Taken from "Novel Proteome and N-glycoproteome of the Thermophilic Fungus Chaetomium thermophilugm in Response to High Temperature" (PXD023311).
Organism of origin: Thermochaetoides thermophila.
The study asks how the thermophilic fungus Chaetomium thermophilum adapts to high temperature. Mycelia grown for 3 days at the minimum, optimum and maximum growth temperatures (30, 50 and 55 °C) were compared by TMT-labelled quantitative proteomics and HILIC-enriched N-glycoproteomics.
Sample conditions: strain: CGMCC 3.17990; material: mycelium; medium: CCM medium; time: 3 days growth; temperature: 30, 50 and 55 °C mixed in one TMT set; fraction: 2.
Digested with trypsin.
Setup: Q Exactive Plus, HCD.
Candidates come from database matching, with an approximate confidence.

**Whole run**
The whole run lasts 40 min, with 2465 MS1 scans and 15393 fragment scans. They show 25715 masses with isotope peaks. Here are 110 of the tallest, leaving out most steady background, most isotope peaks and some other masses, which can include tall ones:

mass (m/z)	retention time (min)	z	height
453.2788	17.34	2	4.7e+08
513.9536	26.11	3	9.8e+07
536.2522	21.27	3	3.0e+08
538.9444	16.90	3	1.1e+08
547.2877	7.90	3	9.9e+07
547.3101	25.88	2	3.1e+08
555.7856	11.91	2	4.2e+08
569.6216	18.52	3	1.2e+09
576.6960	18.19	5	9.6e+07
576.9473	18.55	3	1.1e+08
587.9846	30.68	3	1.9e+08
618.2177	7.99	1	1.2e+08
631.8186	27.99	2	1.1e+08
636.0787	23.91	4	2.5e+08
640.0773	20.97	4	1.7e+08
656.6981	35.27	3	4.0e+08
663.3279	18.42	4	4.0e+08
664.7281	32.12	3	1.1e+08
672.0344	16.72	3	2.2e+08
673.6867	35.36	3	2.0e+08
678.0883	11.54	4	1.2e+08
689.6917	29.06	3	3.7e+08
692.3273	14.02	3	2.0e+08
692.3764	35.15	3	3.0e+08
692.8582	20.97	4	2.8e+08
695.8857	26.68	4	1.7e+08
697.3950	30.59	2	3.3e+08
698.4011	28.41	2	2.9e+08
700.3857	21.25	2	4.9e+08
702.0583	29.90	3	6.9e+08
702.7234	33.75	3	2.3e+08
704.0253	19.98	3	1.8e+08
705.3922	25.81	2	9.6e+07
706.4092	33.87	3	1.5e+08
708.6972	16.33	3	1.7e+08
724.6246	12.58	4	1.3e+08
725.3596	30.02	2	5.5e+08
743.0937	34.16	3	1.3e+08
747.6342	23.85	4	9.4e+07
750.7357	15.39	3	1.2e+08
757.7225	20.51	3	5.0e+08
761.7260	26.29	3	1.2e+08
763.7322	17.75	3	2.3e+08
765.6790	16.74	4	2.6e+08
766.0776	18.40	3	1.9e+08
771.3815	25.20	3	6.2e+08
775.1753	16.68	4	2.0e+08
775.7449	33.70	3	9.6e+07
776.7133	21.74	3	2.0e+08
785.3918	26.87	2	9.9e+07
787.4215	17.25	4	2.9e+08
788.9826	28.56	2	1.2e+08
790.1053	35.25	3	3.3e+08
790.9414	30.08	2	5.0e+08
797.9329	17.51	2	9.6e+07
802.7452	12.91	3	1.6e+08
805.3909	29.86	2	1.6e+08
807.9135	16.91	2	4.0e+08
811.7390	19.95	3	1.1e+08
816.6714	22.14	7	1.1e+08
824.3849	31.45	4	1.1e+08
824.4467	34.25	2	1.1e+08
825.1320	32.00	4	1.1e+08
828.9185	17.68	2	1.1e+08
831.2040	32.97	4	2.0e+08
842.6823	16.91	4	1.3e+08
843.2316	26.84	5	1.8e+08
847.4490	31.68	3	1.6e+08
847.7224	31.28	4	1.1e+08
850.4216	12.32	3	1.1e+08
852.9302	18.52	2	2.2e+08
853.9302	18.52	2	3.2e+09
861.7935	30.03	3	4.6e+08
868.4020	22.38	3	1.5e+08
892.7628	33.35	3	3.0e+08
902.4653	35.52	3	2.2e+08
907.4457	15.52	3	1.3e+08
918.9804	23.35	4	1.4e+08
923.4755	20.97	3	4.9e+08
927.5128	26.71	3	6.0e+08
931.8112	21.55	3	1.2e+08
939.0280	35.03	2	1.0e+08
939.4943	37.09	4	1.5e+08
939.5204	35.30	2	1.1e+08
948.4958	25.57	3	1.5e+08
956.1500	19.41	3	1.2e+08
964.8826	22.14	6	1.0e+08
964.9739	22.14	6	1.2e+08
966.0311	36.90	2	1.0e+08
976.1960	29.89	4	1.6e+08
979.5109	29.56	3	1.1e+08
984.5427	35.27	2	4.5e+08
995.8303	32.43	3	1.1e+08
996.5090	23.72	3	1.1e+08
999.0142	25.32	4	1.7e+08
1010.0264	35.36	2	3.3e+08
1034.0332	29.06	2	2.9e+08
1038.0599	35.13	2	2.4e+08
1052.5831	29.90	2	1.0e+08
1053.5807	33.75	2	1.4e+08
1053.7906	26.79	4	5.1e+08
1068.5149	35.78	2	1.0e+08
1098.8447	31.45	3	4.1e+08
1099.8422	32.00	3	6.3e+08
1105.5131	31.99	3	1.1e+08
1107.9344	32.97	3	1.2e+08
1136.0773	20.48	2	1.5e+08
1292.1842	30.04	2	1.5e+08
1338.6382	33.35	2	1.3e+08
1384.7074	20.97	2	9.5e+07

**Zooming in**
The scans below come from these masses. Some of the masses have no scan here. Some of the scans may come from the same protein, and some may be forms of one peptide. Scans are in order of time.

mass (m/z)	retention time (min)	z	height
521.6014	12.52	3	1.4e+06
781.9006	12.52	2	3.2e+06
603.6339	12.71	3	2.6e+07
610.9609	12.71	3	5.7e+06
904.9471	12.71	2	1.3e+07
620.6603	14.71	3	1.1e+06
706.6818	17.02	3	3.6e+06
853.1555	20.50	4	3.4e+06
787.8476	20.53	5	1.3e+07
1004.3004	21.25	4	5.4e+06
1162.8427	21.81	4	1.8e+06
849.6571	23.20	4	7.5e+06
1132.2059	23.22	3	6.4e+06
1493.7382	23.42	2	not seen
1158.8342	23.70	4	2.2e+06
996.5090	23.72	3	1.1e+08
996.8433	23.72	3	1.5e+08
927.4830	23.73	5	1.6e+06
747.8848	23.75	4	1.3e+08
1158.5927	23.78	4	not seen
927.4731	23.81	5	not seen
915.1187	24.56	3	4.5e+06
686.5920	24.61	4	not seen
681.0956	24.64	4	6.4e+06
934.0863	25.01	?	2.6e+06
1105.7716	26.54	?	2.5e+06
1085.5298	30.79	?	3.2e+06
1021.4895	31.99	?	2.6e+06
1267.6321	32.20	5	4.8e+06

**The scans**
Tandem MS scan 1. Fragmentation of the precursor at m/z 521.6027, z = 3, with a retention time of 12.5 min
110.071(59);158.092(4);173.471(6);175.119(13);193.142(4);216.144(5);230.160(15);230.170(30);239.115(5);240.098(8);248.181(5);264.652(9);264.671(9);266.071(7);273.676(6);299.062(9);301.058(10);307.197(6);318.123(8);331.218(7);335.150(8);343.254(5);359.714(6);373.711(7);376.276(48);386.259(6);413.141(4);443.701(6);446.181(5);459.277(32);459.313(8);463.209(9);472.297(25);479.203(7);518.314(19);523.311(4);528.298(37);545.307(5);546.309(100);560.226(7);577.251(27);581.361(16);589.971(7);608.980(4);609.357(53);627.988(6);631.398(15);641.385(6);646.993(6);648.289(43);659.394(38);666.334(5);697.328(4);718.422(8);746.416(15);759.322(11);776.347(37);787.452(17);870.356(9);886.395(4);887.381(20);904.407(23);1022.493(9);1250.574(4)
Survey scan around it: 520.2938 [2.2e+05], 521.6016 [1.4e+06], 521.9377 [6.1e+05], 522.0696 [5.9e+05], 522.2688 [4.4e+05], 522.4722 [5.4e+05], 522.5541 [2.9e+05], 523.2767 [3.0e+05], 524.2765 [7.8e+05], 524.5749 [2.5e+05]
Fragment matches: 175.119 -> y1 +R, 335.150 -> y2 +C[Carbamidomethyl], 463.209 -> y3 +Q, 577.251 -> y4 +N, 648.289 -> y5 +A, 776.347 -> y6 +Q, 904.407 -> y7 +Q, 331.218 -> b1 +[TMT6plex]-T, 459.277 -> b2 +Q, 546.309 -> b3 +S, 659.394 -> b4 +I, 787.452 -> b5 +Q, 158.092 -> y1-NH3, 318.123 -> y2-NH3, 446.181 -> y3-NH3, 560.226 -> y4-NH3, 759.322 -> y6-NH3, 887.381 -> y7-NH3, 528.298 -> b3-H2O, 641.385 -> b4-H2O, 518.314 -> a3, 631.398 -> a4, 230.170 -> intact tag
Matches: {"[TMT6plex]-TQSIQQANQC[Carbamidomethyl]R": "99%"}

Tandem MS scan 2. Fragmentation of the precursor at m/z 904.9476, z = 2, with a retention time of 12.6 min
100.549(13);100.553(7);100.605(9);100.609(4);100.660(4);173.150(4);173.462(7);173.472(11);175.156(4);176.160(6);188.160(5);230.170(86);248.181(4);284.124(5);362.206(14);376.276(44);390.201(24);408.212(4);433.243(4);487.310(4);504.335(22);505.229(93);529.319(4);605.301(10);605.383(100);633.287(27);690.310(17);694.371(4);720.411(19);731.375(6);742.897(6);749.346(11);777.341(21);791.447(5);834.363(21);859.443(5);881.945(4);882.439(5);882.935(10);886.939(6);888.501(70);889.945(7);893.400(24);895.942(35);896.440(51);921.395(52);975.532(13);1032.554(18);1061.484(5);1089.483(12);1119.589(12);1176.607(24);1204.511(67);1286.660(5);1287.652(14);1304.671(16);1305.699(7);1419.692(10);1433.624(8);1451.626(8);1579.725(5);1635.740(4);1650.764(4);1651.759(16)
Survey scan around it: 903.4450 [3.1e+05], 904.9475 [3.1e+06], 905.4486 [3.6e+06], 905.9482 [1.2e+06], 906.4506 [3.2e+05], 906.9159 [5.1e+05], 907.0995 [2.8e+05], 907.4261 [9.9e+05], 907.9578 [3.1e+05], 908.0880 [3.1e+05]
Fragment matches: 376.276 -> y1 +K[TMT6plex], 504.335 -> y2 +Q, 605.383 -> y3 +T, 720.411 -> y4 +D, 791.447 -> y5 +A, 888.501 -> y6 +P, 975.532 -> y7 +S, 1032.554 -> y8 +G, 1119.589 -> y9 +S, 1176.607 -> y10 +G, 1304.671 -> y11 +Q, 1419.692 -> y12 +D, 390.201 -> b1 +[TMT6plex]-C[Carbamidomethyl], 505.229 -> b2 +D, 633.287 -> b3 +Q, 690.310 -> b4 +G, 777.341 -> b5 +S, 834.363 -> b6 +G, 921.395 -> b7 +S, 1089.483 -> b9 +PA, 1204.511 -> b10 +D, 1433.624 -> b12 +TQ, 487.310 -> y2-NH3, 1286.660 -> y11-H2O, 362.206 -> a1, 749.346 -> a5, 893.400 -> a7, 1061.484 -> a9, 895.942 -> precursor-H2O^2, 896.440 -> precursor-NH3^2, 284.124 -> PAD internal, 230.170 -> intact tag
Matches: {"[TMT6plex]-C[Carbamidomethyl]DQGSGSPADTQK[TMT6plex]": "99%"}

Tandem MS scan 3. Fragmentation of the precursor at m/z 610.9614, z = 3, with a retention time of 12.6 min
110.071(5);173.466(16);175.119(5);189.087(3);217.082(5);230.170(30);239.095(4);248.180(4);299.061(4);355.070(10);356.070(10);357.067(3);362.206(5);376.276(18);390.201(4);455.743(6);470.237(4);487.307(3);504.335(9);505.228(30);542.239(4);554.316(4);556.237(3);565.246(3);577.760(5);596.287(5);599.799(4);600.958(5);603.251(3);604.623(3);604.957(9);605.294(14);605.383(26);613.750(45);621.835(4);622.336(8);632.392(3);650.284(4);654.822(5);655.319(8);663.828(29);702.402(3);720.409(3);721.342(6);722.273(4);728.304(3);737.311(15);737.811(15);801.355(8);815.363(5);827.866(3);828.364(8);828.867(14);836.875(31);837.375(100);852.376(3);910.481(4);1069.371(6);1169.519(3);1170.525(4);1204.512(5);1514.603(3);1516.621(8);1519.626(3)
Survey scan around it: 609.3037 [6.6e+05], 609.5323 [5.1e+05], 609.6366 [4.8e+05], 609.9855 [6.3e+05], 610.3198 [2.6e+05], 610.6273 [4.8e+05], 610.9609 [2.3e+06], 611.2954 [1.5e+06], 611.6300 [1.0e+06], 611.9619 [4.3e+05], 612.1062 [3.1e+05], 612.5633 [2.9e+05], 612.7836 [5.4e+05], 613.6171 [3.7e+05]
Against scan 2, the neutral mass is about 21.98 Da heavier. Shared peaks include scan 2's b1, b2, y1, y2 and y3. Shifted by that mass: scan 2's y6 to 910.481.
Fragment matches: 376.276 -> y1 +K[TMT6plex], 504.335 -> y2 +Q, 605.383 -> y3 +T, 910.481 -> y6 +PAD[Cation:Na], 455.743 -> y6^2, 599.799 -> y10^2, 663.828 -> y11^2 +Q, 721.342 -> y12^2 +D, 390.201 -> b1 +[TMT6plex]-C[Carbamidomethyl], 505.228 -> b2 +D, 487.307 -> y2-NH3, 654.822 -> y11-H2O^2, 655.319 -> y11-NH3^2, 362.206 -> a1, 604.957 -> precursor-H2O^3, 230.170 -> intact tag, 605.294 -> precursor-H2O^3 iso1
Matches: {"[TMT6plex]-C[Carbamidomethyl]DQGSGSPADTQK[TMT6plex] and a sodium ion in place of a proton (+21.982 Da), position not fixed by the fragments": "90%"}

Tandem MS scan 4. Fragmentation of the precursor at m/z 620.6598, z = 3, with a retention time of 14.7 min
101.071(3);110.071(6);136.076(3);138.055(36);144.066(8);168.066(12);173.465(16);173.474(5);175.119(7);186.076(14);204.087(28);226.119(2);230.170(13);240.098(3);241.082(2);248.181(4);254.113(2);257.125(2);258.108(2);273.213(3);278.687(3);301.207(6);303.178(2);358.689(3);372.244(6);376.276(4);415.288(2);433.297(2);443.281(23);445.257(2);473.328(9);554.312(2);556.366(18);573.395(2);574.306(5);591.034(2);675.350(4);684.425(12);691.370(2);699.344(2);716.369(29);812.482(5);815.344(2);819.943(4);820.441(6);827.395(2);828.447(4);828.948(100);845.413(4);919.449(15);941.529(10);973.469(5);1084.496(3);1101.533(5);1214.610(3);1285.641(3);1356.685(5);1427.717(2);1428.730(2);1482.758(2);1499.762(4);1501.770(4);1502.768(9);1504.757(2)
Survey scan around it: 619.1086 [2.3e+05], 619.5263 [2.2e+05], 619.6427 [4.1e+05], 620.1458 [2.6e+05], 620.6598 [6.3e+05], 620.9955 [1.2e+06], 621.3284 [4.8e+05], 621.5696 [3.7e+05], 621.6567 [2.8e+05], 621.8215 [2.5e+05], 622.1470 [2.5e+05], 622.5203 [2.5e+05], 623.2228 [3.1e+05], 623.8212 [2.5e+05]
Fragment matches: 175.119 -> y1 +R, 303.178 -> y2 +Q, 445.257 -> y4 +AA, 716.369 -> y7 +PSS, 358.689 -> y7^2, 845.413 -> y8 +E, 973.469 -> y9 +Q, 1101.533 -> y10 +Q, 1214.610 -> y11 +L, 1285.641 -> y12 +A, 1356.685 -> y13 +A, 301.207 -> b1 +[TMT6plex]-A, 372.244 -> b2 +A, 443.281 -> b3 +A, 556.366 -> b4 +L, 684.425 -> b5 +Q, 812.482 -> b6 +Q, 941.529 -> b7 +E, 699.344 -> y7-NH3, 827.395 -> y8-H2O, 1084.496 -> y10-NH3, 273.213 -> a1, 415.288 -> a3, 138.055 -> HexNAc fragment, 144.066 -> HexNAc fragment, 168.066 -> HexNAc-2H2O, 186.076 -> HexNAc-H2O, 204.087 -> HexNAc, 828.948 -> Y0^2, 240.098 -> QE-H2O internal, 257.125 -> QQ internal, 258.108 -> QE internal, 101.071 -> Q immonium, 230.170 -> intact tag
Matches: {"[TMT6plex]-AAALQQEPSSAAQR + O-linked sugar of composition HexNAc1 (+203.079 Da) (site open)": "90%"}

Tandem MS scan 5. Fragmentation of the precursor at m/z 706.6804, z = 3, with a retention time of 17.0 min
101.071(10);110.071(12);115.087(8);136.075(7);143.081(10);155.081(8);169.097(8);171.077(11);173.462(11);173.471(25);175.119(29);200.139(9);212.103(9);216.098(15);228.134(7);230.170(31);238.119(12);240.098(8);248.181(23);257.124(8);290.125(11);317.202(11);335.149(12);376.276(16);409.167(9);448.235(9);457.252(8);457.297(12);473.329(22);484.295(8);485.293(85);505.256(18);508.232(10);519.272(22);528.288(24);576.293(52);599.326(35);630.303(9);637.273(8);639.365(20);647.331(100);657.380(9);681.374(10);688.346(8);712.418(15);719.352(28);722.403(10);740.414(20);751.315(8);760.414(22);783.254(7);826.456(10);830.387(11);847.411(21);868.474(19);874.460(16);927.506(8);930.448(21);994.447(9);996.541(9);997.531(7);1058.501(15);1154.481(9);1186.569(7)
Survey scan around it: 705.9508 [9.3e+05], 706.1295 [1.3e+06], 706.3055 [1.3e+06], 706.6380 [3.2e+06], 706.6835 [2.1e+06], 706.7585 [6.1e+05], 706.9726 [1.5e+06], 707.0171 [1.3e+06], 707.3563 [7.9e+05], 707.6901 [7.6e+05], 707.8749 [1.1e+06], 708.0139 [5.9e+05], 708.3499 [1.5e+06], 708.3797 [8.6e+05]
Fragment matches: 175.119 -> y1 +R, 335.149 -> y2 +C[Carbamidomethyl], 448.235 -> y3 +L, 519.272 -> y4 +A, 719.352 -> y6 +AE, 847.411 -> y7 +Q, 994.447 -> y8 +M[Oxidation], 317.202 -> b1 +[TMT6plex]-S, 485.293 -> b3 +PA, 639.365 -> b5 +PG, 740.414 -> b6 +T, 868.474 -> b7 +Q, 996.541 -> b8 +Q, 630.303 -> y5-H2O, 830.387 -> y7-NH3, 930.448 -> y8-CH4SO, 1058.501 -> y9-CH4SO, 1186.569 -> y10-CH4SO, 722.403 -> b6-H2O, 457.297 -> a3, 712.418 -> a6, 101.071 -> Q immonium, 230.170 -> intact tag
Matches: {"[TMT6plex]-SPAPGTQQQM[Oxidation]QAEALC[Carbamidomethyl]R": "99%"}

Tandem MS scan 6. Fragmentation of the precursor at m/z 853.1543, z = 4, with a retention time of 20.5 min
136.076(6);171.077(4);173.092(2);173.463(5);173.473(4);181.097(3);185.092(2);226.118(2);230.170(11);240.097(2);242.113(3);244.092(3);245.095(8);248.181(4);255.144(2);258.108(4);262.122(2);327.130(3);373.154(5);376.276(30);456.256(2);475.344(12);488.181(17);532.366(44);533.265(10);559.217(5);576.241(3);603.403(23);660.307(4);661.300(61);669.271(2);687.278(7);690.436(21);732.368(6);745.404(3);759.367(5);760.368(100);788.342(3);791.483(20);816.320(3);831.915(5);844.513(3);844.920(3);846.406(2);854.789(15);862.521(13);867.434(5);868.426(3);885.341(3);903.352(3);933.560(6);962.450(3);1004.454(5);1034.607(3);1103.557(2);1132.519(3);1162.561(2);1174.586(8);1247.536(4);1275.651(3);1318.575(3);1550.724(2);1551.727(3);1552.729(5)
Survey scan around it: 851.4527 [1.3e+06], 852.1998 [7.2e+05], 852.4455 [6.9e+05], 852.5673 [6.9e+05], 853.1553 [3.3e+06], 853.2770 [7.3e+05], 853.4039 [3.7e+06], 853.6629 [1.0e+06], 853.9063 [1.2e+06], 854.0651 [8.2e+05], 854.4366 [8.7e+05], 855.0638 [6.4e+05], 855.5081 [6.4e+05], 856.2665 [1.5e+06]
Fragment matches: 376.276 -> y1 +K[TMT6plex], 475.344 -> y2 +V, 532.366 -> y3 +G, 603.403 -> y4 +A, 690.436 -> y5 +S, 791.483 -> y6 +T, 862.521 -> y7 +A, 933.560 -> y8 +A, 1034.607 -> y9 +T, 661.300 -> b5, 760.368 -> b6 +V, 1004.454 -> b8 +PM[Oxidation], 1132.519 -> b9 +Q, 1247.536 -> b10 +D, 1318.575 -> b11 +A, 844.513 -> y7-H2O, 173.092 -> TA internal, 240.097 -> QE-H2O internal, 244.092 -> QD internal, 245.095 -> PM[Oxidation] internal, 258.108 -> QE internal, 373.154 -> PM[Oxidation]Q internal, 488.181 -> PM[Oxidation]QD internal, 559.217 -> PM[Oxidation]QDA internal, 687.278 -> PM[Oxidation]QDAQ internal, 136.076 -> Y immonium, 230.170 -> intact tag
Matches: {"[TMT6plex]-DGSGDVPM[Oxidation]QDAQESYTTSSSSTAATSAGVK[TMT6plex]": "99%"}

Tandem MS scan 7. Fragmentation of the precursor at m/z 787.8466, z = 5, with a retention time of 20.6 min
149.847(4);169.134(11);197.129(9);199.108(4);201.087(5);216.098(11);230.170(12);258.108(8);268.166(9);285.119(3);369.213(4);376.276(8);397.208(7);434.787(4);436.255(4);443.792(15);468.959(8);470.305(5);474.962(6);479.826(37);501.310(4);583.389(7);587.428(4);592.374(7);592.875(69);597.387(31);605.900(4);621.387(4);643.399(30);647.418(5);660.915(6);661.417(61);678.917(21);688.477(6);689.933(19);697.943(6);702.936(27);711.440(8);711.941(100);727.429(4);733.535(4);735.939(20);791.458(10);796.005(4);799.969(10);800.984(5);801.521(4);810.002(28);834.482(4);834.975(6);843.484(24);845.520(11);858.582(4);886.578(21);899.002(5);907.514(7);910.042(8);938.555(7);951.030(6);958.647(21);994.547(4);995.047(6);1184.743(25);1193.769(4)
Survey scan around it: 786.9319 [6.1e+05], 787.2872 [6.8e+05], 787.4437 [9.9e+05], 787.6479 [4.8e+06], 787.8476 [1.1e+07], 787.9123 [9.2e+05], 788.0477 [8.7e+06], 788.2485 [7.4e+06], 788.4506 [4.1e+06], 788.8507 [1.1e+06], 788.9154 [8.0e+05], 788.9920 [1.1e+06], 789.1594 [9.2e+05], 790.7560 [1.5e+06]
Fragment matches: 376.276 -> y1 +K[TMT6plex], 733.535 -> y2 +K[TMT6plex], 958.647 -> y4 +PQ, 479.826 -> y4^2, 1184.743 -> y6 +PE, 592.875 -> y6^2, 643.399 -> y7^2 +T, 678.917 -> y8^2 +A, 735.939 -> y9^2 +N, 799.969 -> y10^2 +Q, 843.484 -> y11^2 +S, 907.514 -> y12^2 +Q, 951.030 -> y13^2 +S, 994.547 -> y14^2 +S, 587.428 -> b1 +[TMT6plex]-K[TMT6plex], 688.477 -> b2 +T, 886.578 -> b4 +PT, 443.792 -> b4^2, 1193.769 -> b7 +PPL, 597.387 -> b7^2, 661.417 -> b8^2 +Q, 711.941 -> b9^2 +T, 810.002 -> b11^2 +PV, 845.520 -> b12^2 +A, 910.042 -> b13^2 +E, 938.555 -> b14^2 +G, 727.429 -> y9-NH3^2, 791.458 -> y10-NH3^2, 834.482 -> y11-H2O^2, 834.975 -> y11-NH3^2, 899.002 -> y12-NH3^2, 434.787 -> b4-H2O^2, 702.936 -> b9-H2O^2, 858.582 -> a4, 169.134 -> PV-CO internal, 197.129 -> PV internal, 199.108 -> TP internal, 201.087 -> AE internal, 216.098 -> SQ internal, 258.108 -> AEG internal, 268.166 -> PVA internal, 369.213 -> TPVA internal, 397.208 -> TPTP internal, 436.255 -> PPLQ internal, 230.170 -> intact tag, 995.047 -> y14^2 iso1
Matches: {"[TMT6plex]-K[TMT6plex]TPTPPLQTPVAEGASSQSQNATPEPQK[TMT6plex]K[TMT6plex] as its M+1 isotope": "99%"}

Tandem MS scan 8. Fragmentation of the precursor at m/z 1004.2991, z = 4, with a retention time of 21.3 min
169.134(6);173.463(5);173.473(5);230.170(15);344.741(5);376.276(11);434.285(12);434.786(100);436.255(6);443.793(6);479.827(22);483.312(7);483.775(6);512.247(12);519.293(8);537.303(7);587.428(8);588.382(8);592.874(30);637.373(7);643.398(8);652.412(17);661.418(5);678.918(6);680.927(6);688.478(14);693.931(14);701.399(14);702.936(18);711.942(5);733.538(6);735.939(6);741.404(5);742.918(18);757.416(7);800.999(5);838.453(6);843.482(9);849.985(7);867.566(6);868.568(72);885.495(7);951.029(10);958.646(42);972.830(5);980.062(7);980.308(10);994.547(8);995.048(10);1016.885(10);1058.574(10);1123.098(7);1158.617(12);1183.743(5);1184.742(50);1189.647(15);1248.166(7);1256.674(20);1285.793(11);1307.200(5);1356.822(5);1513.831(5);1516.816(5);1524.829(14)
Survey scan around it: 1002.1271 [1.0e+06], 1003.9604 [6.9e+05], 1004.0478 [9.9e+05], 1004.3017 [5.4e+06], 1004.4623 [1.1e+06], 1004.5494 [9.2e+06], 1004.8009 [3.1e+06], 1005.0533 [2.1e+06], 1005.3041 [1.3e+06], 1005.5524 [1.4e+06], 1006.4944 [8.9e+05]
Fragment matches: 376.276 -> y1 +K[TMT6plex], 733.538 -> y2 +K[TMT6plex], 958.646 -> y4 +PQ, 479.827 -> y4^2, 1184.742 -> y6 +PE, 592.874 -> y6^2, 1285.793 -> y7 +T, 643.398 -> y7^2, 1356.822 -> y8 +A, 678.918 -> y8^2, 735.939 -> y9^2 +N, 843.482 -> y11^2 +SQ, 951.029 -> y13^2 +SQ, 994.547 -> y14^2 +S, 1058.574 -> y16^2 +GA, 1123.098 -> y17^2 +E, 1158.617 -> y18^2 +A, 1256.674 -> y20^2 +PV, 1307.200 -> y21^2 +T, 1524.829 -> y25^2, 1016.885 -> y25^3, 587.428 -> b1 +[TMT6plex]-K[TMT6plex], 688.478 -> b2 +T, 344.741 -> b2^2, 483.775 -> b4^2 +PT[Phospho], 637.373 -> b7^2 +PPL, 701.399 -> b8^2 +Q, 849.985 -> b11^2 +TPV, 885.495 -> b12^2 +A, 1248.166 -> y20-NH3^2, 868.568 -> b4-H3PO4, 434.786 -> b4-H3PO4^2, 483.312 -> b5-H3PO4^2, 588.382 -> b7-H3PO4^2, 652.412 -> b8-H3PO4^2, 702.936 -> b9-H3PO4^2, 742.918 -> b9-H2O^2, 800.999 -> b11-H3PO4^2, 436.255 -> PPLQ internal, 537.303 -> PPLQT internal, 230.170 -> intact tag, 995.048 -> y14^2 iso1
Matches: {"[TMT6plex]-K[TMT6plex]TPT[Phospho]PPLQTPVAEGASSQSQNATPEPQK[TMT6plex]K[TMT6plex]": "98%"}

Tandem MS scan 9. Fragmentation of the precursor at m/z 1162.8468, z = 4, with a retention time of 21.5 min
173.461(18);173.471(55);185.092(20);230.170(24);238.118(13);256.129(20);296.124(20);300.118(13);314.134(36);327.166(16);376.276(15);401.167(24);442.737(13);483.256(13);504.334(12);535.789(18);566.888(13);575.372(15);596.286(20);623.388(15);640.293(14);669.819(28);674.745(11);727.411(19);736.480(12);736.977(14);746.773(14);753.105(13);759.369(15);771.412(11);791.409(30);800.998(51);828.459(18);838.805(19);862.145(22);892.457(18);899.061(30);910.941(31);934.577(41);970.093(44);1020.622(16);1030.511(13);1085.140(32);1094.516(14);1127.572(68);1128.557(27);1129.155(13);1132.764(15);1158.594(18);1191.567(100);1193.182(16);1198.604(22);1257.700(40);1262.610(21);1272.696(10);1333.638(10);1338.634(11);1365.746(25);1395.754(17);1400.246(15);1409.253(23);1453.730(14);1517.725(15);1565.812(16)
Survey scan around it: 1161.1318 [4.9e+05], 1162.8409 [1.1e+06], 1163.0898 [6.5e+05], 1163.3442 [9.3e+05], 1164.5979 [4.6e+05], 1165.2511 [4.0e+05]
Fragment matches: 791.409 -> y7, 892.457 -> y8 +T, 1094.516 -> y10 +SD, 1191.567 -> y11 +P, 596.286 -> y11^2, 1262.610 -> y12 +A, 1333.638 -> y13 +A, 1517.725 -> y15 +PS, 759.369 -> y15^2, 1132.764 -> b4, 566.888 -> b4^2, 736.480 -> b7^2 +PIE, 800.998 -> b8^2 +E, 899.061 -> b10^2 +PV, 934.577 -> b11^2 +A, 623.388 -> b11^3, 970.093 -> b12^2 +A, 1020.622 -> b13^2 +T, 1085.140 -> b14^2 +E, 1193.182 -> b16^2 +SE, 1257.700 -> b17^2 +E, 838.805 -> b17^3, 1365.746 -> b19^2 +SE, 1409.253 -> b20^2 +S, 1565.812 -> b23^2 +PTD, 727.411 -> y7-CH4SO, 828.459 -> y8-CH4SO, 1030.511 -> y10-CH4SO, 1127.572 -> y11-CH4SO, 1198.604 -> y12-CH4SO, 1453.730 -> y15-CH4SO, 1400.246 -> b20-H2O^2, 185.092 -> SP internal, 238.118 -> PSA-H2O internal, 256.129 -> PSA internal, 296.124 -> ESP-H2O internal, 300.118 -> DPS internal, 314.134 -> ESP internal, 327.166 -> PSAA internal, 401.167 -> SESP internal, 230.170 -> intact tag, 736.977 -> b7^2 iso1
Matches: {"[TMT6plex]-K[TMT6plex]STK[TMT6plex]PIEEPVAATESEESESPTDPSAAPSDTPSM[Oxidation]ALTR as its M+1 isotope": "99%"}

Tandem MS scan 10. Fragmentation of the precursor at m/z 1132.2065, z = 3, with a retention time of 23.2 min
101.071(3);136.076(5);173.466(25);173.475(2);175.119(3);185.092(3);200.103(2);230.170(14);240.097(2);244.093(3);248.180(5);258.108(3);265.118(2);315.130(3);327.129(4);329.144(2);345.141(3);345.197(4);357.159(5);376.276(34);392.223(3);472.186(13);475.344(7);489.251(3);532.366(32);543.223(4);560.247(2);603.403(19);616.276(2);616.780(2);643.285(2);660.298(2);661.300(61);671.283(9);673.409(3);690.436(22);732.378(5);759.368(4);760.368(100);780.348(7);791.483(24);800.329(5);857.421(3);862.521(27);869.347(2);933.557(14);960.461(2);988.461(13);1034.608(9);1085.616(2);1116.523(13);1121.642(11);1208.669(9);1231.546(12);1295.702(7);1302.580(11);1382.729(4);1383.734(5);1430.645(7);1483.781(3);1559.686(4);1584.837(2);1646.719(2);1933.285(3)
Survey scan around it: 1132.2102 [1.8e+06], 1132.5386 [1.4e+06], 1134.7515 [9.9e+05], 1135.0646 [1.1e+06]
Fragment matches: 376.276 -> y1 +K[TMT6plex], 475.344 -> y2 +V, 532.366 -> y3 +G, 603.403 -> y4 +A, 690.436 -> y5 +S, 791.483 -> y6 +T, 862.521 -> y7 +A, 933.557 -> y8 +A, 1034.608 -> y9 +T, 1121.642 -> y10 +S, 1208.669 -> y11 +S, 1295.702 -> y12 +S, 1382.729 -> y13 +S, 1483.781 -> y14 +T, 1584.837 -> y15 +T, 345.197 -> b1 +[TMT6plex]-D, 489.251 -> b3 +GS, 661.300 -> b5 +GD, 760.368 -> b6 +V, 857.421 -> b7 +P, 988.461 -> b8 +M, 1116.523 -> b9 +Q, 1231.546 -> b10 +D, 1302.580 -> b11 +A, 1430.645 -> b12 +Q, 1559.686 -> b13 +E, 1646.719 -> b14 +S, 673.409 -> y5-NH3, 643.285 -> b5-H2O, 732.378 -> a6, 960.461 -> a8, 200.103 -> AQ internal, 240.097 -> QE-H2O internal, 244.093 -> QD internal, 258.108 -> QE internal, 265.118 -> YT internal, 315.130 -> QDA internal, 327.129 -> QES-H2O internal, 329.144 -> AQE internal, 345.141 -> QES internal, 357.159 -> PMQ internal, 472.186 -> PMQD internal, 543.223 -> PMQDA internal, 671.283 -> PMQDAQ internal, 101.071 -> Q immonium, 136.076 -> Y immonium, 230.170 -> intact tag, 1383.734 -> y13 iso1
Matches: {"[TMT6plex]-DGSGDVPMQDAQESYTTSSSSTAATSAGVK[TMT6plex] as its M+1 isotope": "99%"}

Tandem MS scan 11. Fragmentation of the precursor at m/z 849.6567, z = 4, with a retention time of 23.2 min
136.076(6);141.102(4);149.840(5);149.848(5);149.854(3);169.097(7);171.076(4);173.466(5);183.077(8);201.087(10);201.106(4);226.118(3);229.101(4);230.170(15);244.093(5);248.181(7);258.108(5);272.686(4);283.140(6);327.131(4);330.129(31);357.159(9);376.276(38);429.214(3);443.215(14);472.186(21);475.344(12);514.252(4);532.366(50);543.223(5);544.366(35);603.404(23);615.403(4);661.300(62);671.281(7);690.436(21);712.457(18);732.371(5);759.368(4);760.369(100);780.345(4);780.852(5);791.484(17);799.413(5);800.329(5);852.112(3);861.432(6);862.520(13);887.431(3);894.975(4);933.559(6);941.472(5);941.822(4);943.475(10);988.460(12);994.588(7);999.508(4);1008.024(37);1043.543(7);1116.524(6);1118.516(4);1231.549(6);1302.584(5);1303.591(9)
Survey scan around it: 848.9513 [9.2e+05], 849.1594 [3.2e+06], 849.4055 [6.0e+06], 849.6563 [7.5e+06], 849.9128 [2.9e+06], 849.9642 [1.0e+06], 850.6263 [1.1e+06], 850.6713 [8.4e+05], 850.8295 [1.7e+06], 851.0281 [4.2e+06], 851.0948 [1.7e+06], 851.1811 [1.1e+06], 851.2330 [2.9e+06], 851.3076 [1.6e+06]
Fragment matches: 376.276 -> y1 +K[TMT6plex], 475.344 -> y2 +V, 532.366 -> y3 +G, 603.404 -> y4 +A, 690.436 -> y5 +S, 791.484 -> y6 +T, 862.520 -> y7 +A, 933.559 -> y8 +A, 661.300 -> b5, 760.369 -> b6 +V, 988.460 -> b8 +PM, 1116.524 -> b9 +Q, 1231.549 -> b10 +D, 1302.584 -> b11 +A, 732.371 -> a6, 201.106 -> PM-CO internal, 229.101 -> PM internal, 244.093 -> QD internal, 258.108 -> QE internal, 357.159 -> PMQ internal, 472.186 -> PMQD internal, 543.223 -> PMQDA internal, 671.281 -> PMQDAQ internal, 136.076 -> Y immonium, 230.170 -> intact tag, 1303.591 -> b11 iso1
Matches: {"[TMT6plex]-DGSGDVPMQDAQESYTTSSSSTAATSAGVK[TMT6plex] as its M+2 isotope": "90%"}

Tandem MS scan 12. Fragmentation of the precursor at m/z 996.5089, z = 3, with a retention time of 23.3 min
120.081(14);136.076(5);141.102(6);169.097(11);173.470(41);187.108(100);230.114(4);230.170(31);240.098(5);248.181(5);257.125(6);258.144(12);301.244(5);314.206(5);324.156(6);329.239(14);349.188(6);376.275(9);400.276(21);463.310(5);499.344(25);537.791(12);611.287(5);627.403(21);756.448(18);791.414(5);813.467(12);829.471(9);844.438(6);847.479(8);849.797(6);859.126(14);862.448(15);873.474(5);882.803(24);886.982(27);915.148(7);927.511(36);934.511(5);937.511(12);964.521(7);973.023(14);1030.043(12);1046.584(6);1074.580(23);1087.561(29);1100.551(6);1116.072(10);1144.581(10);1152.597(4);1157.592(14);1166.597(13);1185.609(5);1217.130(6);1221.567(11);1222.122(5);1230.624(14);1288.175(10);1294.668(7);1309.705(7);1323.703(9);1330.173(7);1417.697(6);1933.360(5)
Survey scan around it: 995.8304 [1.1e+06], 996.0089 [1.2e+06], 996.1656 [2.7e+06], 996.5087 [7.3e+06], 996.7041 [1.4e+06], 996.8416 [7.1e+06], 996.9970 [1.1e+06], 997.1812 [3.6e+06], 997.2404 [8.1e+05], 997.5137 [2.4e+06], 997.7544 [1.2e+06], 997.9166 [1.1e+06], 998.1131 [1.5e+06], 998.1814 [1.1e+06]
Fragment matches: 376.275 -> y1 +K[TMT6plex], 1221.567 -> y8, 611.287 -> y8^2, 1417.697 -> y10 +PV, 791.414 -> b6, 862.448 -> b7 +A, 1185.609 -> b10 +PPE, 844.438 -> b7-H2O, 230.170 -> intact tag
Matches: {"[TMT6plex]-NATSSTAPPEPSSLPVPSC[Carbamidomethyl]EDQEK[TMT6plex] as its M+1 isotope": "65%"}

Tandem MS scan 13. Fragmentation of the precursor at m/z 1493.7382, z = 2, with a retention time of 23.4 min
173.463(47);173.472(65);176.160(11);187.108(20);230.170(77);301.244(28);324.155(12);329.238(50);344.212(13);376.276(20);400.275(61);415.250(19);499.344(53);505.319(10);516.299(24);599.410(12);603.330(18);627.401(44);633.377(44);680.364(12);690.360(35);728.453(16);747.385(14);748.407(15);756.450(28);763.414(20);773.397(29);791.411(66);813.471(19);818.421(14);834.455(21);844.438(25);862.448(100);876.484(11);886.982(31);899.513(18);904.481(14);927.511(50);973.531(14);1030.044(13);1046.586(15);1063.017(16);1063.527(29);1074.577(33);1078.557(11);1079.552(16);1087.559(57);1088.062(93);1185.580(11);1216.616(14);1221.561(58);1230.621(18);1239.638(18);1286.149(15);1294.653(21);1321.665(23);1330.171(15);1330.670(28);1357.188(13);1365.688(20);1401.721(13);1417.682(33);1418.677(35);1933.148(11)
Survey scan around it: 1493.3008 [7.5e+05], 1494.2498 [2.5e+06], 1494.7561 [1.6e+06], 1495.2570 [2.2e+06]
Fragment matches: 376.276 -> y1 +K[TMT6plex], 505.319 -> y2 +E, 633.377 -> y3 +Q, 748.407 -> y4 +D, 1221.561 -> y8, 1417.682 -> y10 +PV, 1063.017 -> y17^2, 344.212 -> b1 +[TMT6plex]-N, 415.250 -> b2 +A, 516.299 -> b3 +T, 603.330 -> b4 +S, 690.360 -> b5 +S, 791.411 -> b6 +T, 862.448 -> b7 +A, 773.397 -> b6-H2O, 844.438 -> b7-H2O, 763.414 -> a6, 834.455 -> a7, 324.155 -> PPE internal, 230.170 -> intact tag, 1063.527 -> y17^2 iso1, 1418.677 -> y10 iso1
Matches: {"[TMT6plex]-NATSSTAPPEPSSLPVPSC[Carbamidomethyl]EDQEK[TMT6plex]": "99%"}

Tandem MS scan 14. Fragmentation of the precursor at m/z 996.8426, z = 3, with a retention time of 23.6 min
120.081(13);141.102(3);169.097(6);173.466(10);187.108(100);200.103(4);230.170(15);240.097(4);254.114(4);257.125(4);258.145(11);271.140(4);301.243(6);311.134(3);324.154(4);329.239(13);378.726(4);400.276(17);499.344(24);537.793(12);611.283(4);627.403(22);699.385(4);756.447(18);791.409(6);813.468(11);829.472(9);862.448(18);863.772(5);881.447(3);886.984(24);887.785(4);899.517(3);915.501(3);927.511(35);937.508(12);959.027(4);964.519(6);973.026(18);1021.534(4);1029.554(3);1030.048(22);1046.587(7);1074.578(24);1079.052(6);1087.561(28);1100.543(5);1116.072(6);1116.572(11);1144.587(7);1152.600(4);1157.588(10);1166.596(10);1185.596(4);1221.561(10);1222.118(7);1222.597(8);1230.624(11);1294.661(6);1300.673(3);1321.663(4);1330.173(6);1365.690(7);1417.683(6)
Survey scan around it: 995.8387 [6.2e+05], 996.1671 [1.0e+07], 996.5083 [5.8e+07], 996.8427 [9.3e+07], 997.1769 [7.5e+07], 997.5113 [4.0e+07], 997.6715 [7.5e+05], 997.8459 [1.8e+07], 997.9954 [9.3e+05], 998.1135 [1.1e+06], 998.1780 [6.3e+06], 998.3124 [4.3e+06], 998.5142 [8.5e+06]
Fragment matches: 1221.561 -> y8, 611.283 -> y8^2, 1417.683 -> y10 +PV, 791.409 -> b6, 862.448 -> b7 +A, 1185.596 -> b10 +PPE, 230.170 -> intact tag
Matches: {"[TMT6plex]-NATSSTAPPEPSSLPVPSC[Carbamidomethyl]EDQEK[TMT6plex] as its M+2 isotope": "45%"}

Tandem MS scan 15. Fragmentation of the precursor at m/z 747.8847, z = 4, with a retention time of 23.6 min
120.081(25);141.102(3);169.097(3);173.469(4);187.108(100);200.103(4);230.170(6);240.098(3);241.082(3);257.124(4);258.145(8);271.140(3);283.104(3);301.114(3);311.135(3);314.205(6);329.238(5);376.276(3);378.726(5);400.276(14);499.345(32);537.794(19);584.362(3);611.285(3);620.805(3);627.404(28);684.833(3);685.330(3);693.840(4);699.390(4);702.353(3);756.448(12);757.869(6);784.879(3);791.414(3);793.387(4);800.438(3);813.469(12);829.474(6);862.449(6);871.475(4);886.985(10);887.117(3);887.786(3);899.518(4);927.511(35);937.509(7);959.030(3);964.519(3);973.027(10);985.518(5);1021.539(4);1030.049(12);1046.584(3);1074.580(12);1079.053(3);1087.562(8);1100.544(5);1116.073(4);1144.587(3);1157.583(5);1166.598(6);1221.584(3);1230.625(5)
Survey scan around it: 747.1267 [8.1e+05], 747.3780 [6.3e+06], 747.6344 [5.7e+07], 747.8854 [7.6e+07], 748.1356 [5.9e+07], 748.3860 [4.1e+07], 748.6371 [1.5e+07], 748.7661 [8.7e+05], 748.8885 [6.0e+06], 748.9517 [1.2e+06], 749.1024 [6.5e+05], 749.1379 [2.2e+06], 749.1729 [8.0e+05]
Fragment matches: 376.276 -> y1 +K[TMT6plex], 1221.584 -> y8, 611.285 -> y8^2, 791.414 -> b6, 862.449 -> b7 +A, 230.170 -> intact tag
Matches: {"[TMT6plex]-NATSSTAPPEPSSLPVPSC[Carbamidomethyl]EDQEK[TMT6plex] as its M+2 isotope": "25%"}

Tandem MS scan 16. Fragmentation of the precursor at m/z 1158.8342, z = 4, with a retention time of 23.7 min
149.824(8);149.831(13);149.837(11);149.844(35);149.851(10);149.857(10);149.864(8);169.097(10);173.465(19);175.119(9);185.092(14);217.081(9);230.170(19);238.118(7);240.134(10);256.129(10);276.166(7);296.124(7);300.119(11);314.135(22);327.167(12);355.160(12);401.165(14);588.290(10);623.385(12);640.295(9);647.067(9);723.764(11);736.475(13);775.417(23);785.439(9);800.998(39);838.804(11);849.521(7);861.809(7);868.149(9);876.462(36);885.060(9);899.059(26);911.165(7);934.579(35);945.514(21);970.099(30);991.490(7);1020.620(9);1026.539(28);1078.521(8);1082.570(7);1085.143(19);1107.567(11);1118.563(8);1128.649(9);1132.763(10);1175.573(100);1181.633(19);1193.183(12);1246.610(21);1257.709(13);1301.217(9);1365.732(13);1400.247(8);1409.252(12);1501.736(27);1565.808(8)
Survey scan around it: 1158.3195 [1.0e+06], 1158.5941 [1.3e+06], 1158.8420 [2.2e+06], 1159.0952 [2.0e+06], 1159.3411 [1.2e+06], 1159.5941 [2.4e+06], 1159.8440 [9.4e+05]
Fragment matches: 175.119 -> y1 +R, 276.166 -> y2 +T, 775.417 -> y7, 876.462 -> y8 +T, 991.490 -> y9 +D, 1078.521 -> y10 +S, 1175.573 -> y11 +P, 588.290 -> y11^2, 1246.610 -> y12 +A, 1501.736 -> y15 +PSA, 1132.763 -> b4, 736.475 -> b7^2 +PIE, 800.998 -> b8^2 +E, 849.521 -> b9^2 +P, 899.059 -> b10^2 +V, 934.579 -> b11^2 +A, 623.385 -> b11^3, 970.099 -> b12^2 +A, 647.067 -> b12^3, 1020.620 -> b13^2 +T, 1085.143 -> b14^2 +E, 723.764 -> b14^3, 1128.649 -> b15^2 +S, 1193.183 -> b16^2 +E, 1257.709 -> b17^2 +E, 838.804 -> b17^3, 1301.217 -> b18^2 +S, 1365.732 -> b19^2 +E, 1409.252 -> b20^2 +S, 1565.808 -> b23^2 +PTD, 1400.247 -> b20-H2O^2, 169.097 -> AP internal, 185.092 -> SP internal, 217.081 -> ES internal, 238.118 -> PSA-H2O internal, 240.134 -> AAP internal, 256.129 -> PSA internal, 296.124 -> ESP-H2O internal, 300.119 -> DPS internal, 314.135 -> ESP internal, 327.167 -> PSAA internal, 401.165 -> SESP internal, 230.170 -> intact tag
Matches: {"[TMT6plex]-K[TMT6plex]STK[TMT6plex]PIEEPVAATESEESESPTDPSAAPSDTPSMALTR as its M+1 isotope": "90%"}

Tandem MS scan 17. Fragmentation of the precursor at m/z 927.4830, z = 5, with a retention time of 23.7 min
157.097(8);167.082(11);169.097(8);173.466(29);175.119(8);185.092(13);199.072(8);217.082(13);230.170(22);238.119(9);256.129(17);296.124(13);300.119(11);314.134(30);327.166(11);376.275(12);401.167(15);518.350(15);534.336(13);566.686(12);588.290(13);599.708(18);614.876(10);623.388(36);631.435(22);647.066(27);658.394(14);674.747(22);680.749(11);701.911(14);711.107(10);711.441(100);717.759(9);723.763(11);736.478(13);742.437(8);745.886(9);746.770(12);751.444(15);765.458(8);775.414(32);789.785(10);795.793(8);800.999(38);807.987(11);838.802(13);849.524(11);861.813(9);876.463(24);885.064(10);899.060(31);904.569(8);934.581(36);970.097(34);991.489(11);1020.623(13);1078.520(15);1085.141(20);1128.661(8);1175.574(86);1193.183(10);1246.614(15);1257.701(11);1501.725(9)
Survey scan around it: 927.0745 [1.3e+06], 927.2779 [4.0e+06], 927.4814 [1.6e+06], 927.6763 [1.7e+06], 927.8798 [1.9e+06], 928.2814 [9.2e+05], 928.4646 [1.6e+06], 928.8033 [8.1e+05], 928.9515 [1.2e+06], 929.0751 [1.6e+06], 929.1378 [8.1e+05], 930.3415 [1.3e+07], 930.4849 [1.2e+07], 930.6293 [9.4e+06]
Fragment matches: 175.119 -> y1 +R, 775.414 -> y7, 876.463 -> y8 +T, 991.489 -> y9 +D, 1078.520 -> y10 +S, 1175.574 -> y11 +P, 588.290 -> y11^2, 1246.614 -> y12 +A, 1501.725 -> y15 +PSA, 736.478 -> b7^2, 800.999 -> b8^2 +E, 534.336 -> b8^3, 849.524 -> b9^2 +P, 566.686 -> b9^3, 899.060 -> b10^2 +V, 599.708 -> b10^3, 934.581 -> b11^2 +A, 623.388 -> b11^3, 970.097 -> b12^2 +A, 647.066 -> b12^3, 1020.623 -> b13^2 +T, 680.749 -> b13^3, 1085.141 -> b14^2 +E, 723.763 -> b14^3, 1128.661 -> b15^2 +S, 1193.183 -> b16^2 +E, 795.793 -> b16^3, 1257.701 -> b17^2 +E, 838.802 -> b17^3, 157.097 -> SP-CO internal, 167.082 -> SP-H2O internal, 169.097 -> AP internal, 185.092 -> SP internal, 199.072 -> ES-H2O internal, 217.082 -> ES internal, 238.119 -> PSA-H2O internal, 256.129 -> PSA internal, 296.124 -> ESP-H2O internal, 300.119 -> DPS internal, 314.134 -> ESP internal, 327.166 -> PSAA internal, 401.167 -> SESP internal, 230.170 -> intact tag
Matches: {"[TMT6plex]-K[TMT6plex]STK[TMT6plex]PIEEPVAATESEESESPTDPSAAPSDTPSMALTR as its M+2 isotope": "99%"}

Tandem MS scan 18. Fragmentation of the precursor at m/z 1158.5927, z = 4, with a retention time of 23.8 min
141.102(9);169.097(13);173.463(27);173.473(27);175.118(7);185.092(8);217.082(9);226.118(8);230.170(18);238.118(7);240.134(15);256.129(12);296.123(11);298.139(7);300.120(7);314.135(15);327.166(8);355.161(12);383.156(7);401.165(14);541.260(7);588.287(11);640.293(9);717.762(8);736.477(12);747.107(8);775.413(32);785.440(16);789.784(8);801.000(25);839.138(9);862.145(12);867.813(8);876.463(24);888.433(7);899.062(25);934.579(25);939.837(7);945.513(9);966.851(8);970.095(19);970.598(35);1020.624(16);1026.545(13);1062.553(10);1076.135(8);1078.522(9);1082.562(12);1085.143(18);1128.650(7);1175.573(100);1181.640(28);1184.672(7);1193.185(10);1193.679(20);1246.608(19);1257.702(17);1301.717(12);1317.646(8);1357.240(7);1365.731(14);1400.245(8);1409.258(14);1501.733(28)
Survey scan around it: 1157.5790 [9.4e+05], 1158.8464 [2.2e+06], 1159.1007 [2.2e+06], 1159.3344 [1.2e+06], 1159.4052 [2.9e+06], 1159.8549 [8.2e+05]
Fragment matches: 175.118 -> y1 +R, 775.413 -> y7, 876.463 -> y8 +T, 1078.522 -> y10 +SD, 1175.573 -> y11 +P, 588.287 -> y11^2, 1246.608 -> y12 +A, 1317.646 -> y13 +A, 1501.733 -> y15 +PS, 736.477 -> b7^2, 801.000 -> b8^2 +E, 899.062 -> b10^2 +PV, 934.579 -> b11^2 +A, 970.095 -> b12^2 +A, 1020.624 -> b13^2 +T, 1085.143 -> b14^2 +E, 1128.650 -> b15^2 +S, 1193.185 -> b16^2 +E, 1257.702 -> b17^2 +E, 867.813 -> b18^3 +S, 1365.731 -> b19^2 +E, 1409.258 -> b20^2 +S, 939.837 -> b20^3, 1076.135 -> b14-H2O^2, 1184.672 -> b16-NH3^2, 1400.245 -> b20-H2O^2, 141.102 -> AP-CO internal, 169.097 -> AP internal, 185.092 -> SP internal, 217.082 -> ES internal, 238.118 -> PSA-H2O internal, 240.134 -> AAP internal, 256.129 -> PSA internal, 296.123 -> ESP-H2O internal, 300.120 -> DPS internal, 314.135 -> ESP internal, 327.166 -> PSAA internal, 401.165 -> SESP internal, 230.170 -> intact tag, 970.598 -> b12^2 iso1, 1193.679 -> b16^2 iso1
Matches: {"[TMT6plex]-K[TMT6plex]STK[TMT6plex]PIEEPVAATESEESESPTDPSAAPSDTPSMALTR": "99%"}

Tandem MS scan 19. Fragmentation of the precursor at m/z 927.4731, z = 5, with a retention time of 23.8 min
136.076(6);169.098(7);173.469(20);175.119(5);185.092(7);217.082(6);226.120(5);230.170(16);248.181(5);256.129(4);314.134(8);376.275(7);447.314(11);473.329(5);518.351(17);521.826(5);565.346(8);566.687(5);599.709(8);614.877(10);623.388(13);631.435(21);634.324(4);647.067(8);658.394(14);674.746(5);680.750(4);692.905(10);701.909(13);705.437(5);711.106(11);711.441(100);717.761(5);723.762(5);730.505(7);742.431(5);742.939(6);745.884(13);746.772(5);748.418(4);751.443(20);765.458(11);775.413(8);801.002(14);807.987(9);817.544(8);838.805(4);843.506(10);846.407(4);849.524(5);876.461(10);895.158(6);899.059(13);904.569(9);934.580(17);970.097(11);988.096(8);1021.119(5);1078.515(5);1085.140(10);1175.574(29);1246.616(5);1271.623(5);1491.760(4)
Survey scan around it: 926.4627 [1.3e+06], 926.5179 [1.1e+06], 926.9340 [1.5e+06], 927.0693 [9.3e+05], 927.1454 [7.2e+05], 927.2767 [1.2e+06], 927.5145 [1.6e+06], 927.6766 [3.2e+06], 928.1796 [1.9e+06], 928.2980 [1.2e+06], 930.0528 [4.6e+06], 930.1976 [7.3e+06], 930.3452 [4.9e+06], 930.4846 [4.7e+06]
Fragment matches: 175.119 -> y1 +R, 775.413 -> y7, 876.461 -> y8 +T, 1078.515 -> y10 +SD, 1175.574 -> y11 +P, 1246.616 -> y12 +A, 801.002 -> b8^2, 849.524 -> b9^2 +P, 566.687 -> b9^3, 899.059 -> b10^2 +V, 599.709 -> b10^3, 934.580 -> b11^2 +A, 623.388 -> b11^3, 970.097 -> b12^2 +A, 647.067 -> b12^3, 680.750 -> b13^3 +T, 1085.140 -> b14^2 +E, 723.762 -> b14^3, 838.805 -> b17^3 +SEE, 256.129 -> PSA internal, 314.134 -> ESP internal, 230.170 -> intact tag
Matches: {"[TMT6plex]-K[TMT6plex]STK[TMT6plex]PIEEPVAATESEESESPTDPSAAPSDTPSMALTR as its M+2 isotope": "90%"}

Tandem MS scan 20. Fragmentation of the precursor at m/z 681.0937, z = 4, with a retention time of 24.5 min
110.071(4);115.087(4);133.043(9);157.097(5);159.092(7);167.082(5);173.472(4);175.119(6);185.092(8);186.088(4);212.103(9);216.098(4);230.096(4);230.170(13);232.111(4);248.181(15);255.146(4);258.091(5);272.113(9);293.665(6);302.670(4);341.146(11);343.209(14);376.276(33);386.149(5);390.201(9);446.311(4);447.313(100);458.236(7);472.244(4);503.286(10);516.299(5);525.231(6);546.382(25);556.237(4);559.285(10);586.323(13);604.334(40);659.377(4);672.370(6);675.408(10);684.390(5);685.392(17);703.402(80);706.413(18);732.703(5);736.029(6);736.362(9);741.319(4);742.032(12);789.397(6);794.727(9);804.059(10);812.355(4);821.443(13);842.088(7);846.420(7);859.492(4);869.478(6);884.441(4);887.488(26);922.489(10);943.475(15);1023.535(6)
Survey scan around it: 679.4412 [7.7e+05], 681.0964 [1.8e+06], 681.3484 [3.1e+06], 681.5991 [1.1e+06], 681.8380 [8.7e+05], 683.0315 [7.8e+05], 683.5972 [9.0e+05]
Fragment matches: 376.276 -> y1 +K[TMT6plex], 447.313 -> y2 +A, 546.382 -> y3 +V, 706.413 -> y4 +C[Carbamidomethyl], 821.443 -> y5 +D, 922.489 -> y6 +T, 1023.535 -> y7 +T, 390.201 -> b1 +[TMT6plex]-C[Carbamidomethyl], 503.286 -> b2 +I, 604.334 -> b3 +T, 703.402 -> b4 +V, 887.488 -> b6 +PS, 586.323 -> b3-H2O, 685.392 -> b4-H2O, 869.478 -> b6-H2O, 675.408 -> a4, 859.492 -> a6, 157.097 -> PS-CO internal, 167.082 -> PS-H2O internal, 185.092 -> PS internal, 186.088 -> AN internal, 212.103 -> PN internal, 216.098 -> SQ internal, 341.146 -> PNE internal, 525.231 -> PSPNE internal, 556.237 -> PNESQ internal, 133.043 -> C(cam) immonium, 230.170 -> intact tag
Matches: {"[TMT6plex]-C[Carbamidomethyl]ITVPSPNESQANATTDC[Carbamidomethyl]VAK[TMT6plex]": "99%"}

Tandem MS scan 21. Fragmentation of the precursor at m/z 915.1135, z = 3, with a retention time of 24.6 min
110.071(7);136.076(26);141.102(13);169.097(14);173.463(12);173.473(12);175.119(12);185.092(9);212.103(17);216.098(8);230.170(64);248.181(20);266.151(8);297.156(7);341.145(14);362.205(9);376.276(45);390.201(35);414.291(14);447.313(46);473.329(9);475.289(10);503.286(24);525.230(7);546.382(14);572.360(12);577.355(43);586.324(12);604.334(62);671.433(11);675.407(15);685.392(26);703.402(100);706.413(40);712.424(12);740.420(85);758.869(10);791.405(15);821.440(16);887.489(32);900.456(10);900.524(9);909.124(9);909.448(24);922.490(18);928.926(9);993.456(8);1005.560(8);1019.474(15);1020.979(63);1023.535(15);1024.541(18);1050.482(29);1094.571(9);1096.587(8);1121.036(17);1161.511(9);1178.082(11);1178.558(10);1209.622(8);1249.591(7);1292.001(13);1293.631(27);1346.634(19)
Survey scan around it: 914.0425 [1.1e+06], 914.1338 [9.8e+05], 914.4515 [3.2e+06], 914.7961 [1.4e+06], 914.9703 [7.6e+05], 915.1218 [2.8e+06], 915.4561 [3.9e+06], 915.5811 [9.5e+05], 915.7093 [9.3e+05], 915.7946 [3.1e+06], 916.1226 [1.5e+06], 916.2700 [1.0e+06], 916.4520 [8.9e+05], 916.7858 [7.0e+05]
Relative to scan 20, this peptide measures about 21.97 Da heavier. The peaks in common include scan 20's b6, y1, y2, y3, y4, y5, y6 and y7.
Fragment matches: 376.276 -> y1 +K[TMT6plex], 447.313 -> y2 +A, 546.382 -> y3 +V, 706.413 -> y4 +C[Carbamidomethyl], 821.440 -> y5 +D, 922.490 -> y6 +T, 1023.535 -> y7 +T, 1094.571 -> y8 +A, 1020.979 -> y17^2, 1121.036 -> y19^2 +TV, 390.201 -> b1 +[TMT6plex]-C[Carbamidomethyl], 503.286 -> b2 +I, 604.334 -> b3 +T, 703.402 -> b4 +V, 887.489 -> b6 +PS, 586.324 -> b3-H2O, 685.392 -> b4-H2O, 362.205 -> a1, 475.289 -> a2, 675.407 -> a4, 909.124 -> precursor-H2O^3, 909.448 -> precursor-NH3^3, 185.092 -> PS internal, 212.103 -> PN internal, 216.098 -> SQ internal, 230.170 -> intact tag, 1024.541 -> y7 iso1
Matches: {"[TMT6plex]-C[Carbamidomethyl]ITVPSPNESQANATTDC[Carbamidomethyl]VAK[TMT6plex] and a sodium ion in place of a proton (+21.982 Da), position not fixed by the fragments": "90%"}

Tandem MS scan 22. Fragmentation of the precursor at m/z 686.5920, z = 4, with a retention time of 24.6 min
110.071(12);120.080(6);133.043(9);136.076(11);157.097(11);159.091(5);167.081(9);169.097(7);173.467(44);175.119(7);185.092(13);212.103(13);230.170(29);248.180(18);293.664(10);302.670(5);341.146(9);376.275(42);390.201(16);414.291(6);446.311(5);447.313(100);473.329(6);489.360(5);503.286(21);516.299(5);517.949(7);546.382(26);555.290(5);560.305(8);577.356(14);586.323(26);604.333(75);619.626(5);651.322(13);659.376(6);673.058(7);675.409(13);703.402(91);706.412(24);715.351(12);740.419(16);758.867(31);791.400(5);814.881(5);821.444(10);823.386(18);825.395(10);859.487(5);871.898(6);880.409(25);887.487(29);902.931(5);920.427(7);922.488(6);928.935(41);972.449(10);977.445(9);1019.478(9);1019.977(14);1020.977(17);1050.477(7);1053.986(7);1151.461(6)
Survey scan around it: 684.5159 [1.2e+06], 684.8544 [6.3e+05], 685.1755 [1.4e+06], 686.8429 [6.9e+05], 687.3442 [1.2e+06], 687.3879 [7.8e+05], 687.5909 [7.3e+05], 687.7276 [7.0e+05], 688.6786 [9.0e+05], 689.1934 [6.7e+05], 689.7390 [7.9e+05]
Same neutral mass and time as scan 21, whose b4, b6, y2, y3, y4, y5, y6 and y17^2 recur. So this is probably the same peptide, though this scan can't settle it alone.
Fragment matches: none made
Matches: not identified

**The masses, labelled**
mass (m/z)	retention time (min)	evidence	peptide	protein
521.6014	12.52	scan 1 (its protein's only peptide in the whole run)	[TMT6plex]-TQSIQQANQC[Carbamidomethyl]R	CBM1 domain-containing protein (G0S3N4) (rests on one peptide)
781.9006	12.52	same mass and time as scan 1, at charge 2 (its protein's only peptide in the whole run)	[TMT6plex]-TQSIQQANQC[Carbamidomethyl]R	CBM1 domain-containing protein (G0S3N4) (rests on one peptide)
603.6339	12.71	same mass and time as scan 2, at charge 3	[TMT6plex]-C[Carbamidomethyl]DQGSGSPADTQK[TMT6plex]	Uncharacterized protein (G0SDZ7)
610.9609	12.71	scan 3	[TMT6plex]-C[Carbamidomethyl]DQGSGSPADTQK[TMT6plex] with a sodium ion in place of a proton (+21.982 Da); the site is not settled	Uncharacterized protein (G0SDZ7)
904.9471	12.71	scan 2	[TMT6plex]-C[Carbamidomethyl]DQGSGSPADTQK[TMT6plex]	Uncharacterized protein (G0SDZ7)
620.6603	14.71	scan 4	[TMT6plex]-AAALQQEPSSAAQR and O-linked sugar of composition HexNAc1 (+203.079 Da), position not fixed by the fragments	Serine-threonine protein kinase-like protein (G0SFP5)
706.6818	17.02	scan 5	[TMT6plex]-SPAPGTQQQM[Oxidation]QAEALC[Carbamidomethyl]R	Serine-threonine protein kinase-like protein (G0SFP5)
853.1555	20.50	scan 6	[TMT6plex]-DGSGDVPM[Oxidation]QDAQESYTTSSSSTAATSAGVK[TMT6plex]	Serine-threonine protein kinase-like protein (G0SFP5)
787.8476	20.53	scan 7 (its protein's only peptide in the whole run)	[TMT6plex]-K[TMT6plex]TPTPPLQTPVAEGASSQSQNATPEPQK[TMT6plex]K[TMT6plex] as its M+1 isotope	Maintenance of telomere capping protein 1 (G0SI47) (rests on one peptide)
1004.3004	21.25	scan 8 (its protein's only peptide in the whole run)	[TMT6plex]-K[TMT6plex]TPT[Phospho]PPLQTPVAEGASSQSQNATPEPQK[TMT6plex]K[TMT6plex]	Maintenance of telomere capping protein 1 (G0SI47) (rests on one peptide)
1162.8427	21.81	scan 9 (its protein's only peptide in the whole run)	[TMT6plex]-K[TMT6plex]STK[TMT6plex]PIEEPVAATESEESESPTDPSAAPSDTPSM[Oxidation]ALTR as its M+1 isotope	Uncharacterized protein (G0SE39) (rests on one peptide)
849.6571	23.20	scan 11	[TMT6plex]-DGSGDVPMQDAQESYTTSSSSTAATSAGVK[TMT6plex] as its M+2 isotope	Serine-threonine protein kinase-like protein (G0SFP5)
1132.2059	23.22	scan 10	[TMT6plex]-DGSGDVPMQDAQESYTTSSSSTAATSAGVK[TMT6plex] as its M+1 isotope	Serine-threonine protein kinase-like protein (G0SFP5)
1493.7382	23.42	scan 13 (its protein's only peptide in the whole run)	[TMT6plex]-NATSSTAPPEPSSLPVPSC[Carbamidomethyl]EDQEK[TMT6plex]	Kynurenine formamidase (G0S228) (rests on one peptide)
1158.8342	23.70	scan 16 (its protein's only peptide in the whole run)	[TMT6plex]-K[TMT6plex]STK[TMT6plex]PIEEPVAATESEESESPTDPSAAPSDTPSMALTR as its M+1 isotope	Uncharacterized protein (G0SE39) (rests on one peptide)
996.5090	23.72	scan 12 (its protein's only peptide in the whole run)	[TMT6plex]-NATSSTAPPEPSSLPVPSC[Carbamidomethyl]EDQEK[TMT6plex] as its M+1 isotope (uncertain)	Kynurenine formamidase (G0S228), if the peptide is right (rests on one peptide)
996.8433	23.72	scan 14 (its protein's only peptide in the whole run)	[TMT6plex]-NATSSTAPPEPSSLPVPSC[Carbamidomethyl]EDQEK[TMT6plex] as its M+2 isotope (only a guess)	Kynurenine formamidase (G0S228), if the peptide is right (rests on one peptide)
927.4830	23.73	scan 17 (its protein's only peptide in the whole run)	[TMT6plex]-K[TMT6plex]STK[TMT6plex]PIEEPVAATESEESESPTDPSAAPSDTPSMALTR as its M+2 isotope	Uncharacterized protein (G0SE39) (rests on one peptide)
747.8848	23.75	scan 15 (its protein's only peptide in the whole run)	[TMT6plex]-NATSSTAPPEPSSLPVPSC[Carbamidomethyl]EDQEK[TMT6plex] as its M+2 isotope (only a guess)	Kynurenine formamidase (G0S228), if the peptide is right (rests on one peptide)
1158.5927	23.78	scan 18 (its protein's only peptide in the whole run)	[TMT6plex]-K[TMT6plex]STK[TMT6plex]PIEEPVAATESEESESPTDPSAAPSDTPSMALTR	Uncharacterized protein (G0SE39) (rests on one peptide)
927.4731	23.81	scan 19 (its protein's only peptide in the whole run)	[TMT6plex]-K[TMT6plex]STK[TMT6plex]PIEEPVAATESEESESPTDPSAAPSDTPSMALTR as its M+2 isotope	Uncharacterized protein (G0SE39) (rests on one peptide)
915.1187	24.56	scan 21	[TMT6plex]-C[Carbamidomethyl]ITVPSPNESQANATTDC[Carbamidomethyl]VAK[TMT6plex] with a sodium ion in place of a proton (+21.982 Da); the site is not settled	Uncharacterized protein (G0SDZ7)
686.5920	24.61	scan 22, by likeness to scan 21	[TMT6plex]-C[Carbamidomethyl]ITVPSPNESQANATTDC[Carbamidomethyl]VAK[TMT6plex] and a sodium ion in place of a proton (+21.982 Da), position not fixed by the fragments	Uncharacterized protein (G0SDZ7)
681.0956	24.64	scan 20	[TMT6plex]-C[Carbamidomethyl]ITVPSPNESQANATTDC[Carbamidomethyl]VAK[TMT6plex]	Uncharacterized protein (G0SDZ7)
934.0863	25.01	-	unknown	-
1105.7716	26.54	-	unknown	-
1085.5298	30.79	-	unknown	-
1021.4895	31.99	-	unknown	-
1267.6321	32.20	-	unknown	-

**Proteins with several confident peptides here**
- Scans 2, 3, 20 and 21: 2 peptides of Uncharacterized protein (CTHT_0053570, G0SDZ7, Chaetomium thermophilum). These scans cover residues 54-87 of its 195 residues.
- Scans 4, 5, 6, 10 and 11: 3 peptides of Serine-threonine protein kinase-like protein (CTHT_0071600, G0SFP5, Chaetomium thermophilum). These scans cover residues 105-134, 157-170 and 784-800 of its 1016 residues.